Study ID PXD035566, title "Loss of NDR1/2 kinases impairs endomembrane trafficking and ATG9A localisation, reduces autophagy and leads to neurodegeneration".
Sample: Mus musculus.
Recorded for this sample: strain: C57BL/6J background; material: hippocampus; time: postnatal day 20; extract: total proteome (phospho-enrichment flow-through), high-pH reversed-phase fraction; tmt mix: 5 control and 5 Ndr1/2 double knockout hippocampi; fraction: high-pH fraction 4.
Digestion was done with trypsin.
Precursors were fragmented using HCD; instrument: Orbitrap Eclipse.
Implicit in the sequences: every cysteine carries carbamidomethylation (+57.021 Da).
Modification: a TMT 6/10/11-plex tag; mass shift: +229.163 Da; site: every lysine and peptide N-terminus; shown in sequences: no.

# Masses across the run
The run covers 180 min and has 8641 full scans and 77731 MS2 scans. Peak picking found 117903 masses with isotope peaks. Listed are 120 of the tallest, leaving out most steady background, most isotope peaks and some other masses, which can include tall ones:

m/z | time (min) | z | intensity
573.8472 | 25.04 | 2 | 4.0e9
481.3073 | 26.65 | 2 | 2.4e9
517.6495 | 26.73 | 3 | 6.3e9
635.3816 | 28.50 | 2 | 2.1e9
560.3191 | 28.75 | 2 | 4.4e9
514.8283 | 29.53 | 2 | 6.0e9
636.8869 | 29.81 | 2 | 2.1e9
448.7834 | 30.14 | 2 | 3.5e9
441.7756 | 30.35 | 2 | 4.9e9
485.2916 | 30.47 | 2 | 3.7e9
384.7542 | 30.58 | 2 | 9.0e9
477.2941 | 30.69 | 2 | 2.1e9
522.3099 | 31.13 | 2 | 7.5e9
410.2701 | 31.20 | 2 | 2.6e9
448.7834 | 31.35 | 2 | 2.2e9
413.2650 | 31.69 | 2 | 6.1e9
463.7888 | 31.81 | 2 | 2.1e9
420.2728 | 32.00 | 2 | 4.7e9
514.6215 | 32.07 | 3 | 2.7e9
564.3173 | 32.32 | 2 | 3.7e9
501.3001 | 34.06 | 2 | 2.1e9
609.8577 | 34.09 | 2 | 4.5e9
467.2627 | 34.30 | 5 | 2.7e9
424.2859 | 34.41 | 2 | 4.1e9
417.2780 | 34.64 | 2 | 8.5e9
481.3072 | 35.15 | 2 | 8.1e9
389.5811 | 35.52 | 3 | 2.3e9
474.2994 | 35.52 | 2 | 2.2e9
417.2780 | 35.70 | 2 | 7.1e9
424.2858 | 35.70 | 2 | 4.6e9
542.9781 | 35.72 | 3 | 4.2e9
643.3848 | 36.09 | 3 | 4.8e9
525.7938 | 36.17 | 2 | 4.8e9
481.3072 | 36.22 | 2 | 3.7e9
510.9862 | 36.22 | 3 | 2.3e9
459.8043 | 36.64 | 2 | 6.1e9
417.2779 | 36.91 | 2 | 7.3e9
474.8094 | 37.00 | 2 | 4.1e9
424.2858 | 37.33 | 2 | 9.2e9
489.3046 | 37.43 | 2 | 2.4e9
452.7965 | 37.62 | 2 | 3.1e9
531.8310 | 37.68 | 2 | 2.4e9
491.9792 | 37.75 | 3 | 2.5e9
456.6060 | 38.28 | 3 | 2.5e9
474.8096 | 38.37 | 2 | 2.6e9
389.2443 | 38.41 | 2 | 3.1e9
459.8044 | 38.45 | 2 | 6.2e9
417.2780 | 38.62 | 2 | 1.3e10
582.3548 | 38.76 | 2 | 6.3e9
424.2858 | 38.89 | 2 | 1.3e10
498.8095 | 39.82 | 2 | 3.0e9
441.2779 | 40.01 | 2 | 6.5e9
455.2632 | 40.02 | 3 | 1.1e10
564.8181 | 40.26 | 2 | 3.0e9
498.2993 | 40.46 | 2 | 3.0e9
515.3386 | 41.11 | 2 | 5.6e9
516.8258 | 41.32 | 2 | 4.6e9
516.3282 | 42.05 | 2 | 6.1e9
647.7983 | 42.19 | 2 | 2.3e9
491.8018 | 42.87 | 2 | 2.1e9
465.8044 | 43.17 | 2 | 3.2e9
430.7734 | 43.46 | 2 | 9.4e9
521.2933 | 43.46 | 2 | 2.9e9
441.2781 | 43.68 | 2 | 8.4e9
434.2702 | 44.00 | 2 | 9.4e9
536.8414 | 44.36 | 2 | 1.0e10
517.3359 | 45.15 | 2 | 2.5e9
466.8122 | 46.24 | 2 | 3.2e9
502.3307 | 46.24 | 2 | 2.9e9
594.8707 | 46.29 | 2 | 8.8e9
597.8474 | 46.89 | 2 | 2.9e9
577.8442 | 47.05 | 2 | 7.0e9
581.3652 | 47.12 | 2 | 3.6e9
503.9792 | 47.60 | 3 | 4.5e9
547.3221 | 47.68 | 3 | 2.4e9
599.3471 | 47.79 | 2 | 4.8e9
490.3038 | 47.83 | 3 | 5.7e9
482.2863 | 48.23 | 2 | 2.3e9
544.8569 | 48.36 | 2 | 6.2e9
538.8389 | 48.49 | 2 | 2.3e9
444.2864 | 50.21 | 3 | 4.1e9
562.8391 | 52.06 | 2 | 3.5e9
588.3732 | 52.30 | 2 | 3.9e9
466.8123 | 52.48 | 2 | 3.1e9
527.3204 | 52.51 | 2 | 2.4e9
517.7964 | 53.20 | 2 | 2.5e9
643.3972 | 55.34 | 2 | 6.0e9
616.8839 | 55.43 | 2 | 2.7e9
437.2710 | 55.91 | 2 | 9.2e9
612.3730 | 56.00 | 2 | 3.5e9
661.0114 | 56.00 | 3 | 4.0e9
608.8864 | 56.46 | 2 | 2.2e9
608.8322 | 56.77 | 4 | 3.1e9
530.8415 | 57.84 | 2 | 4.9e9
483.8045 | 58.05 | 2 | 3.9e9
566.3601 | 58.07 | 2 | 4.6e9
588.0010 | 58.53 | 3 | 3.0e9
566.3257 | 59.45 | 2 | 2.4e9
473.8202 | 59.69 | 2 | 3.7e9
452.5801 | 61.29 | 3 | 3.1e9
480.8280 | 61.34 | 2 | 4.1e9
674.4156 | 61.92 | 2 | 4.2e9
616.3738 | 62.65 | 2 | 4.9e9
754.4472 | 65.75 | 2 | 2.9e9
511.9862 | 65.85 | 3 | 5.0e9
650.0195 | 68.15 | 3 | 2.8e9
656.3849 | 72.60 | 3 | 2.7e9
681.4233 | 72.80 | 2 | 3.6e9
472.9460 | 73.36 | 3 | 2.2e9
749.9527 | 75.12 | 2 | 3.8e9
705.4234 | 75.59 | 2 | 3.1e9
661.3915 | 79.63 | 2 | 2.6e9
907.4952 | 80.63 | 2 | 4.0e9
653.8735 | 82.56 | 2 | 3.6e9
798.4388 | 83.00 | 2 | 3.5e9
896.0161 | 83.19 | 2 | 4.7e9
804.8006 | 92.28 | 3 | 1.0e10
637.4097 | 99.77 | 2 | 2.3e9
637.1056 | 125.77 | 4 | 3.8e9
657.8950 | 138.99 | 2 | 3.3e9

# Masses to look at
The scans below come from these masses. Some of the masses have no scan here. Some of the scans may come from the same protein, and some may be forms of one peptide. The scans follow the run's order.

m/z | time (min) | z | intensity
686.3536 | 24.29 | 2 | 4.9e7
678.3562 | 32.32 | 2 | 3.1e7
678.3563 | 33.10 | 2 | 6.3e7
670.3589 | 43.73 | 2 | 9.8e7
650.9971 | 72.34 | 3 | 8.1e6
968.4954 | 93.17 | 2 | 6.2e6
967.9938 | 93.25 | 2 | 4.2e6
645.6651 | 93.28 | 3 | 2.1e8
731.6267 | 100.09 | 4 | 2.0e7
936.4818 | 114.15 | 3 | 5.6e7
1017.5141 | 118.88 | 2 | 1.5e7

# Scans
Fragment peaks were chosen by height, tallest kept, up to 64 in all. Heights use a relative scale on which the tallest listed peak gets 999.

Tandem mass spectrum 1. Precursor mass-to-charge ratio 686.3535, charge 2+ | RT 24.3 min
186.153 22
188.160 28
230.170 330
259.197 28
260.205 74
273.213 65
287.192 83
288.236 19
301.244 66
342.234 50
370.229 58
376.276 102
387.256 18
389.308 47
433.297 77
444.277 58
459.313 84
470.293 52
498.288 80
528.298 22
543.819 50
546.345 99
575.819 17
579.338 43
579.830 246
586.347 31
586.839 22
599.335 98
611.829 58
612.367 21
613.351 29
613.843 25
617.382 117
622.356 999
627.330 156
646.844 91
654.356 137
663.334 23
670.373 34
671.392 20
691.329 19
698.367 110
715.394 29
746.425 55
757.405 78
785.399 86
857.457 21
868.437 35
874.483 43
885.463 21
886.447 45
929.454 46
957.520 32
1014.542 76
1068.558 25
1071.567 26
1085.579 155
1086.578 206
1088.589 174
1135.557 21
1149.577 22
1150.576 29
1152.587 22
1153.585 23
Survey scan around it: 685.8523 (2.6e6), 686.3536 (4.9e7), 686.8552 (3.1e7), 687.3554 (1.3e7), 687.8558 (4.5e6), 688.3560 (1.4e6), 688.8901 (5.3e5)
What each peak is: {"376.276": "y(1)", "287.192": "b(1)", "691.329": "b(4)", "459.313": "y(2)-CH4SO", "546.345": "y(3)-CH4SO", "617.382": "y(4)-CH4SO", "746.425": "y(5)-CH4SO", "874.483": "y(6)-CH4SO", "370.229": "b(2)-CH4SO", "498.288": "b(3)-CH4SO", "627.330": "b(4)-CH4SO", "698.367": "b(5)-CH4SO", "785.399": "b(6)-CH4SO", "259.197": "a(1)", "663.334": "a(4)", "654.356": "p-CH4SO++", "230.170": "whole tag"}
Call: GM[Oxidation]QEASM[Oxidation]K (confidence 0.90)
Protein: Amphiphysin (Amph, Q7TQF7)

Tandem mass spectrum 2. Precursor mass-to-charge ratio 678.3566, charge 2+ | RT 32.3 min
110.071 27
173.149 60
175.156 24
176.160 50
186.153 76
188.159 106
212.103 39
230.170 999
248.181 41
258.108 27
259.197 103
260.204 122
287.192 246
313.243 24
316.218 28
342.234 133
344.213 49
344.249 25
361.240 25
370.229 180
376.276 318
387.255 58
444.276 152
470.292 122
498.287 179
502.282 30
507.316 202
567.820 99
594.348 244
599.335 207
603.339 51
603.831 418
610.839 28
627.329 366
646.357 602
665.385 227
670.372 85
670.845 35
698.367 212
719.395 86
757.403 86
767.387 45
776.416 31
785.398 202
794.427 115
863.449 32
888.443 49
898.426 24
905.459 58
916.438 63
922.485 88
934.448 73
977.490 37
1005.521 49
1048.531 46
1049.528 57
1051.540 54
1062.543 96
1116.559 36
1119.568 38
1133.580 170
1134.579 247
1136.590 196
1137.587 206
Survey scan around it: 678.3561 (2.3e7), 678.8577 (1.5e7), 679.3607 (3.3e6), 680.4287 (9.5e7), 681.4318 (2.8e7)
What each peak is: {"376.276": "y(1)", "507.316": "y(2)", "594.348": "y(3)", "665.385": "y(4)", "794.427": "y(5)", "922.485": "y(6)", "287.192": "b(1)", "776.416": "y(5)-H2O", "905.459": "y(6)-NH3", "1005.521": "y(7)-CH4SO", "370.229": "b(2)-CH4SO", "498.287": "b(3)-CH4SO", "627.329": "b(4)-CH4SO", "698.367": "b(5)-CH4SO", "785.398": "b(6)-CH4SO", "916.438": "b(7)-CH4SO", "259.197": "a(1)", "646.357": "p-CH4SO++", "230.170": "whole tag"}
Call: GM[Oxidation]QEASMK (confidence 0.99)
Protein: Amphiphysin (Amph, Q7TQF7)

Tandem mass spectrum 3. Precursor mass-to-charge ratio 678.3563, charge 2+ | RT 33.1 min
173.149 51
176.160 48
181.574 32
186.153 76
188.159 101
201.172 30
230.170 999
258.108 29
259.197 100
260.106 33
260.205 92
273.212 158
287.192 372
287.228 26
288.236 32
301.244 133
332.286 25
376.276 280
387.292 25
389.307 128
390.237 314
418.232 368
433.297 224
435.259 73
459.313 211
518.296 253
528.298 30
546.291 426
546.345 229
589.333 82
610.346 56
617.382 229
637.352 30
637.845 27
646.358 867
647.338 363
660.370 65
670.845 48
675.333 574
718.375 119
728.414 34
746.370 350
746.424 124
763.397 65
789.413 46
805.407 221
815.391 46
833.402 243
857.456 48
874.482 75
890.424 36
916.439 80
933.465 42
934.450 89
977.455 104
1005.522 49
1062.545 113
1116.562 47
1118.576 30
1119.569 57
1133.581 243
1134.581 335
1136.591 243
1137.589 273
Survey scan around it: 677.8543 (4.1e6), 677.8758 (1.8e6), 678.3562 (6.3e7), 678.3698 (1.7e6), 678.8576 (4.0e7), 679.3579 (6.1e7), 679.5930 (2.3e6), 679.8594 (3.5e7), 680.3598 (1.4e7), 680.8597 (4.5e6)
Against scan 1, the neutral mass is about 15.99 Da lighter. Shared peaks include that scan's b(1) and y(1). Shifted by that mass: that scan's b(4) to 675.333.
What each peak is: {"376.276": "y(1)", "610.346": "y(3)", "287.192": "b(1)", "418.232": "b(2)", "546.291": "b(3)", "675.333": "b(4)", "746.370": "b(5)", "833.402": "b(6)", "459.313": "y(2)-CH4SO", "546.345": "y(3)-CH4SO", "617.382": "y(4)-CH4SO", "746.424": "y(5)-CH4SO", "874.482": "y(6)-CH4SO", "1005.522": "y(7)-CH4SO", "815.391": "b(6)-H2O", "916.439": "b(7)-CH4SO", "259.197": "a(1)", "390.237": "a(2)", "518.296": "a(3)", "647.338": "a(4)", "718.375": "a(5)", "805.407": "a(6)", "646.358": "p-CH4SO++", "230.170": "whole tag"}
Call: GMQEASM[Oxidation]K (confidence 0.99)
Protein: Amphiphysin (Amph, Q7TQF7)

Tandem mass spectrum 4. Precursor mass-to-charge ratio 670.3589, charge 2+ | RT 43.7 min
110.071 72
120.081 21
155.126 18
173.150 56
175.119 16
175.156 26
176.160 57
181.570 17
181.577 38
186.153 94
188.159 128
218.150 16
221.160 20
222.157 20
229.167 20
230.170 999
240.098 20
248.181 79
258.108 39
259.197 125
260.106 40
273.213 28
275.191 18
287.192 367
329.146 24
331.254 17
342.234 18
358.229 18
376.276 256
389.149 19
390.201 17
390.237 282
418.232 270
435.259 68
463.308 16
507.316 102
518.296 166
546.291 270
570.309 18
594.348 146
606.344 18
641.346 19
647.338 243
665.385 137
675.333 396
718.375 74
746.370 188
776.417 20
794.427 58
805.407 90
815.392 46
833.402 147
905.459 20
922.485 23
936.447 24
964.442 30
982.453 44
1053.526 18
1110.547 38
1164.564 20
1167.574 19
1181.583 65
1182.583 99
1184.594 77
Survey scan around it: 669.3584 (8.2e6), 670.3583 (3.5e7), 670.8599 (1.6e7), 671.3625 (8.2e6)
Against scan 3, the neutral mass is about 15.99 Da lighter. Shared peaks include that scan's b(1), b(2), b(3), b(4), b(5), b(6) and y(1). Shifted by that mass: that scan's y(3) to 594.348.
What each peak is: {"376.276": "y(1)", "507.316": "y(2)", "594.348": "y(3)", "665.385": "y(4)", "794.427": "y(5)", "922.485": "y(6)", "1053.526": "y(7)", "287.192": "b(1)", "418.232": "b(2)", "546.291": "b(3)", "675.333": "b(4)", "746.370": "b(5)", "833.402": "b(6)", "964.442": "b(7)", "776.417": "y(5)-H2O", "905.459": "y(6)-NH3", "815.392": "b(6)-H2O", "259.197": "a(1)", "390.237": "a(2)", "518.296": "a(3)", "647.338": "a(4)", "718.375": "a(5)", "805.407": "a(6)", "936.447": "a(7)", "240.098": "internal-QE-H2O", "258.108": "internal-QE", "260.106": "internal-MQ", "329.146": "internal-QEA", "389.149": "internal-MQE", "230.170": "whole tag"}
Call: GMQEASMK (confidence 0.99)
Protein: Amphiphysin (Amph, Q7TQF7)

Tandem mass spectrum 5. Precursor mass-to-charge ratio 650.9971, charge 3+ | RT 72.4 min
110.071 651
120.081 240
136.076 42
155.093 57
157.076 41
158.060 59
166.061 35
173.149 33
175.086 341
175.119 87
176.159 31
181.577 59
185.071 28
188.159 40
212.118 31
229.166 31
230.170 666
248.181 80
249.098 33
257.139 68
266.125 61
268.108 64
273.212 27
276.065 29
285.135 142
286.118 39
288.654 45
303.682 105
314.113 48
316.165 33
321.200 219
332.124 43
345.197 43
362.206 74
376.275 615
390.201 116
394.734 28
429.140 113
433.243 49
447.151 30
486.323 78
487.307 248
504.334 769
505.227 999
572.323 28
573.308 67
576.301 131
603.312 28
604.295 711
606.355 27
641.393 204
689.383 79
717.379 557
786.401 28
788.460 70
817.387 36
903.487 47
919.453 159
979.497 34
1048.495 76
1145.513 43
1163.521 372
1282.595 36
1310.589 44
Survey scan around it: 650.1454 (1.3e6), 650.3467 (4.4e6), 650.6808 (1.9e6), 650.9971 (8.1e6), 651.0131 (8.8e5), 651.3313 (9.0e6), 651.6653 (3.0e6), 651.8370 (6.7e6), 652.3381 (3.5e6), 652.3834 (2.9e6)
What each peak is: {"376.275": "y(1)", "504.334": "y(2)", "641.393": "y(3)", "321.200": "y(3)++", "788.460": "y(4)", "394.734": "y(4)++", "903.487": "y(5)", "390.201": "b(1)", "505.227": "b(2)", "604.295": "b(3)", "717.379": "b(4)", "919.453": "b(5)", "1048.495": "b(6)", "1163.521": "b(7)", "1310.589": "b(8)", "486.323": "y(2)-H2O", "487.307": "y(2)-NH3", "1145.513": "b(7)-H2O", "362.206": "a(1)", "576.301": "a(3)", "689.383": "a(4)", "1282.595": "a(8)", "257.139": "internal-FH-CO", "266.125": "internal-HQ", "285.135": "internal-FH", "314.113": "internal-W[Oxidation]E-H2O", "316.165": "internal-LW[Oxidation]", "332.124": "internal-W[Oxidation]E", "429.140": "internal-W[Oxidation]ED-H2O", "447.151": "internal-W[Oxidation]ED", "110.071": "immonium H", "120.081": "immonium F", "230.170": "whole tag"}
Call: CDVLW[Oxidation]EDFHQK (confidence 0.90)
Protein: Amphiphysin (Amph, Q7TQF7)

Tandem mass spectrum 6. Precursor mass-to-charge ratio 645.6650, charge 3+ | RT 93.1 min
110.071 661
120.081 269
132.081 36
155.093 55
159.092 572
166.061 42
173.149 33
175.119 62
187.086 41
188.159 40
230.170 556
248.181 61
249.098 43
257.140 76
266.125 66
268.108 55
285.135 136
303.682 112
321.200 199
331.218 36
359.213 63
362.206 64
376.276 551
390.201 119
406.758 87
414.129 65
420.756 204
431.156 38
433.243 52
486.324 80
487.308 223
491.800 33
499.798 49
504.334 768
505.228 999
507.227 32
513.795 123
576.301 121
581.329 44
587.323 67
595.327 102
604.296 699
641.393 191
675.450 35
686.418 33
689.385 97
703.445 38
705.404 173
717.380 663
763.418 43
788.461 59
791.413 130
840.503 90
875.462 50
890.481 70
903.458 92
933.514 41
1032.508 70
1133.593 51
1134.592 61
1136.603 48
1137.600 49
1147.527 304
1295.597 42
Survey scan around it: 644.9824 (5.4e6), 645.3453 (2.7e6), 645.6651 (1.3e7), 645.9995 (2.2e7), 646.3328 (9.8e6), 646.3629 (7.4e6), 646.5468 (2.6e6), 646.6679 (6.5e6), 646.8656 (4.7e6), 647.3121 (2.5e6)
Against scan 5, this peptide measures about 16.00 Da lighter. The peaks in common include that scan's b(2), b(3), b(4), y(1), y(2), y(3), y(3)++ and y(4). Shifted by that mass: that scan's b(5) to 903.458, b(6) to 1032.508, b(7) to 1147.527.
What each peak is: {"376.276": "y(1)", "504.334": "y(2)", "641.393": "y(3)", "321.200": "y(3)++", "788.461": "y(4)", "390.201": "b(1)", "505.228": "b(2)", "604.296": "b(3)", "717.380": "b(4)", "903.458": "b(5)", "1032.508": "b(6)", "1147.527": "b(7)", "486.324": "y(2)-H2O", "487.308": "y(2)-NH3", "362.206": "a(1)", "576.301": "a(3)", "689.385": "a(4)", "875.462": "a(5)", "257.140": "internal-FH-CO", "266.125": "internal-HQ", "285.135": "internal-FH", "431.156": "internal-WED", "110.071": "immonium H", "120.081": "immonium F", "159.092": "immonium W", "230.170": "whole tag"}
Call: CDVLWEDFHQK (confidence 0.99)
Protein: Amphiphysin (Amph, Q7TQF7)
Another precursor seems to contribute: EIDGFVLNR (2+, m/z 646.36): y(1) 175.119, b(3) 587.323, y(6) 705.404, b(5) 791.413, b(6) 890.481, y(8) 933.514

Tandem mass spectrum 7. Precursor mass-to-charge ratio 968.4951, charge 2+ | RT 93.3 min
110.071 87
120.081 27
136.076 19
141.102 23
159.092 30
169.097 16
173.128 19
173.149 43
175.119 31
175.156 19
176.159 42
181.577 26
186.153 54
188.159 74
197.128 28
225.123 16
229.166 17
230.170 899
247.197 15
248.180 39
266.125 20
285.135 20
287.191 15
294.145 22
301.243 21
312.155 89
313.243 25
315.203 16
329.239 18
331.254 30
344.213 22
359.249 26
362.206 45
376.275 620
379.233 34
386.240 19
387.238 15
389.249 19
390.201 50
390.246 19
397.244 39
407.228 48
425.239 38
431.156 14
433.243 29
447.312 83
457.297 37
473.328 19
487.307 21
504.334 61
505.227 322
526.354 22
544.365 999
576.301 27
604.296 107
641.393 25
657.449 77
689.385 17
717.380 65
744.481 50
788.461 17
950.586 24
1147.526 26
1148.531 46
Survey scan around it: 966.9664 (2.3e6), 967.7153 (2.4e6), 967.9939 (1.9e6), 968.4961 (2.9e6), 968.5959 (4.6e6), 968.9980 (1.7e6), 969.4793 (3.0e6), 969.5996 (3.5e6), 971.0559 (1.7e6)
What each peak is: {"376.275": "y(1)", "504.334": "y(2)", "641.393": "y(3)", "788.461": "y(4)", "390.201": "b(1)", "505.227": "b(2)", "604.296": "b(3)", "717.380": "b(4)", "1147.526": "b(7)", "359.249": "y(1)-NH3", "487.307": "y(2)-NH3", "362.206": "a(1)", "576.301": "a(3)", "689.385": "a(4)", "431.156": "internal-WED", "110.071": "immonium H", "120.081": "immonium F", "159.092": "immonium W", "230.170": "whole tag", "1148.531": "b(7) 13C"}
Call: CDVLWEDFHQK with an M+1 precursor (confidence 0.99)
Protein: Amphiphysin (Amph, Q7TQF7)

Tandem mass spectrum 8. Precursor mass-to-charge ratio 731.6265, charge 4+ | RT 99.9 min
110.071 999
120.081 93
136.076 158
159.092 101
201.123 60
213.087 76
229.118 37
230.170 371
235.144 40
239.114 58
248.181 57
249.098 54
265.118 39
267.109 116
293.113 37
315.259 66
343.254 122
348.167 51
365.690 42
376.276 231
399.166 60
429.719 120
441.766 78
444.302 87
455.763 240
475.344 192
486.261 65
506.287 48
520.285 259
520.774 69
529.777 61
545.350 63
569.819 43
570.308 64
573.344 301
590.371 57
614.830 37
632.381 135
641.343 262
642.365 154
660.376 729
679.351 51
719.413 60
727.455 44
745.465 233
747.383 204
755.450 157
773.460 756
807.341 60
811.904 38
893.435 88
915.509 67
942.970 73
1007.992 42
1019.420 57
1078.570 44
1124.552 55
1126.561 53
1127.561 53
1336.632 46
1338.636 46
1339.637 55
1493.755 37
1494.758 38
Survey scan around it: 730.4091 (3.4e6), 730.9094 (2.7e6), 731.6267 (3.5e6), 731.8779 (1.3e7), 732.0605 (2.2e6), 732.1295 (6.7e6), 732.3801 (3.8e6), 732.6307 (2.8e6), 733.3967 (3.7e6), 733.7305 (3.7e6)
What each peak is: {"376.276": "y(1)", "475.344": "y(2)", "590.371": "y(3)", "719.413": "y(4)", "641.343": "y(8)++", "1493.755": "y(10)", "747.383": "y(10)++", "811.904": "y(11)++", "893.435": "y(12)++", "942.970": "y(13)++", "343.254": "b(1)", "444.302": "b(2)", "573.344": "b(3)", "660.376": "b(4)", "773.460": "b(5)", "455.763": "b(6)++", "520.285": "b(7)++", "569.819": "b(8)++", "915.509": "y(6)-NH3", "1078.570": "y(7)-NH3", "642.365": "b(4)-H2O", "755.450": "b(5)-H2O", "315.259": "a(1)", "545.350": "a(3)", "632.381": "a(4)", "745.465": "a(5)", "201.123": "internal-SL", "213.087": "internal-PD", "229.118": "internal-EV", "239.114": "internal-HE-CO", "249.098": "internal-HE-H2O", "265.118": "internal-YE-CO", "267.109": "internal-HE", "293.113": "internal-YE", "399.166": "internal-PDW", "110.071": "immonium H", "136.076": "immonium Y", "159.092": "immonium W", "230.170": "whole tag", "1494.758": "y(10) 13C"}
Call: LTESLHEVYEPDWYGREDVK (confidence 0.99)
Protein: Amphiphysin (Amph, Q7TQF7)

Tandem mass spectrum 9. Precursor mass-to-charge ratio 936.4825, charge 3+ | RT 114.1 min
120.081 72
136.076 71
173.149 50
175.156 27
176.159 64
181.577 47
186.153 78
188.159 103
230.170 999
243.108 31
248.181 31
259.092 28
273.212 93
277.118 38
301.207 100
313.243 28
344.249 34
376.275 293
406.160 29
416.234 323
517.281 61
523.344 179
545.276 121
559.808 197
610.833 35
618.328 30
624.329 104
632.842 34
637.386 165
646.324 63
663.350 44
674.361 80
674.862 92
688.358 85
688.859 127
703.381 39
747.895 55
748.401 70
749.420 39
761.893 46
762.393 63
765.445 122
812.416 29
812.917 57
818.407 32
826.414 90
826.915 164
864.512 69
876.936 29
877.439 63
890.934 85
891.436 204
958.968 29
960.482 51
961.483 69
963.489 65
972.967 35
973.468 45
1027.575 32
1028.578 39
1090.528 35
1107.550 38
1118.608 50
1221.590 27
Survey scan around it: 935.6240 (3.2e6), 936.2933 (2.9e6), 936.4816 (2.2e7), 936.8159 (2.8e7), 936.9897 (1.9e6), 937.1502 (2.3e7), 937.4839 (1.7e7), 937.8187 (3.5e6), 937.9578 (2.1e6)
What each peak is: {"376.275": "y(1)", "523.344": "y(2)", "637.386": "y(3)", "765.445": "y(4)", "864.512": "y(5)", "1027.575": "y(6)", "301.207": "b(1)", "416.234": "b(2)", "545.276": "b(3)", "646.324": "b(4)", "1118.608": "b(6)", "559.808": "b(6)++", "624.329": "b(7)++", "688.358": "b(8)++", "761.893": "b(9)++", "826.414": "b(10)++", "890.934": "b(11)++", "273.212": "a(1)", "517.281": "a(3)", "618.328": "a(4)", "243.108": "internal-QN", "259.092": "internal-EE", "277.118": "internal-FE", "406.160": "internal-FEE", "703.381": "internal-DETK", "120.081": "immonium F", "136.076": "immonium Y", "230.170": "whole tag", "688.859": "b(8)++ 13C", "762.393": "b(9)++ 13C", "826.915": "b(10)++ 13C", "1028.578": "y(6) 13C"}
Call: ADETKDEQFEEYVQNFK (confidence 0.99)
Protein: Amphiphysin (Amph, Q7TQF7)

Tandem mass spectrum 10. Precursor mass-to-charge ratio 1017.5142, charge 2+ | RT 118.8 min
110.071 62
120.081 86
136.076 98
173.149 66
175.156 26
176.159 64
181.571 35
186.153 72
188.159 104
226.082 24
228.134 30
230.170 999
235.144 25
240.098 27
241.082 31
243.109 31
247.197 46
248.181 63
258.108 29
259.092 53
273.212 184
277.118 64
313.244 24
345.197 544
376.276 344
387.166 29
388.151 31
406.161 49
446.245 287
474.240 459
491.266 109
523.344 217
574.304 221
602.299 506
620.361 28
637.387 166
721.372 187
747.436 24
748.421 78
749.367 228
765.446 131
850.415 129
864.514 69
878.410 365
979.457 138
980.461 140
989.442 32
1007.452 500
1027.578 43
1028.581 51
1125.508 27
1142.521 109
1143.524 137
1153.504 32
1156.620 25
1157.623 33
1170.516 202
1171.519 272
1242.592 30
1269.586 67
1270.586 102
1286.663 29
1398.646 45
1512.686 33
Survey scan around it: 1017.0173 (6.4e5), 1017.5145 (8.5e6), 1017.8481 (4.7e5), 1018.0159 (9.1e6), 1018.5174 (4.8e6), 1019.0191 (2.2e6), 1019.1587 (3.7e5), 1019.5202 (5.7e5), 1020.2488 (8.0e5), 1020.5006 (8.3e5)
Relative to scan 9, the neutral mass is about 773.41 Da lighter. The peaks in common include scan 9's y(1), y(2), y(3), y(4), y(5) and y(6). Moved by the same mass: scan 9's b(6) to 345.197 (b(1) here).
What each peak is: {"376.276": "y(1)", "523.344": "y(2)", "637.387": "y(3)", "765.446": "y(4)", "864.514": "y(5)", "1027.578": "y(6)", "1156.620": "y(7)", "345.197": "b(1)", "474.240": "b(2)", "602.299": "b(3)", "749.367": "b(4)", "878.410": "b(5)", "1007.452": "b(6)", "1170.516": "b(7)", "1269.586": "b(8)", "620.361": "y(3)-NH3", "747.436": "y(4)-H2O", "748.421": "y(4)-NH3", "989.442": "b(6)-H2O", "446.245": "a(2)", "574.304": "a(3)", "721.372": "a(4)", "850.415": "a(5)", "979.457": "a(6)", "1142.521": "a(7)", "228.134": "internal-VQ", "240.098": "internal-EQ-H2O", "241.082": "internal-EE-H2O", "243.109": "internal-QN", "258.108": "internal-EQ", "259.092": "internal-EE", "277.118": "internal-FE", "388.151": "internal-FEE-H2O", "406.161": "internal-FEE", "120.081": "immonium F", "136.076": "immonium Y", "230.170": "whole tag", "980.461": "a(6) 13C", "1028.581": "y(6) 13C", "1143.524": "a(7) 13C", "1157.623": "y(7) 13C", "1171.519": "b(7) 13C", "1270.586": "b(8) 13C"}
Call: DEQFEEYVQNFK (confidence 0.99)
Protein: Amphiphysin (Amph, Q7TQF7)

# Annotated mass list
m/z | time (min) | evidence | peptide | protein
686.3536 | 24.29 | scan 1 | GM[Oxidation]QEASM[Oxidation]K | Amph
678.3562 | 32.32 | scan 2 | GM[Oxidation]QEASMK | Amph
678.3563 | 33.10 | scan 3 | GMQEASM[Oxidation]K | Amph
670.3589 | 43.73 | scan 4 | GMQEASMK | Amph
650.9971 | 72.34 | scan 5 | CDVLW[Oxidation]EDFHQK | Amph
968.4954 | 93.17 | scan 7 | CDVLWEDFHQK with an M+1 precursor | Amph
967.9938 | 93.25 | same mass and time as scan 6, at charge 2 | CDVLWEDFHQK | Amph
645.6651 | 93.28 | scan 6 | CDVLWEDFHQK | Amph
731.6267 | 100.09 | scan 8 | LTESLHEVYEPDWYGREDVK | Amph
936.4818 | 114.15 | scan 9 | ADETKDEQFEEYVQNFK | Amph
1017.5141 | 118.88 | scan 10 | DEQFEEYVQNFK | Amph

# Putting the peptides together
- Scans 1, 2, 3, 4, 5, 6, 7, 8, 9 and 10: 5 peptides of Amphiphysin (Amph, Q7TQF7). These scans cover residues 31-47, 69-96 and 102-112 of its 686 residues.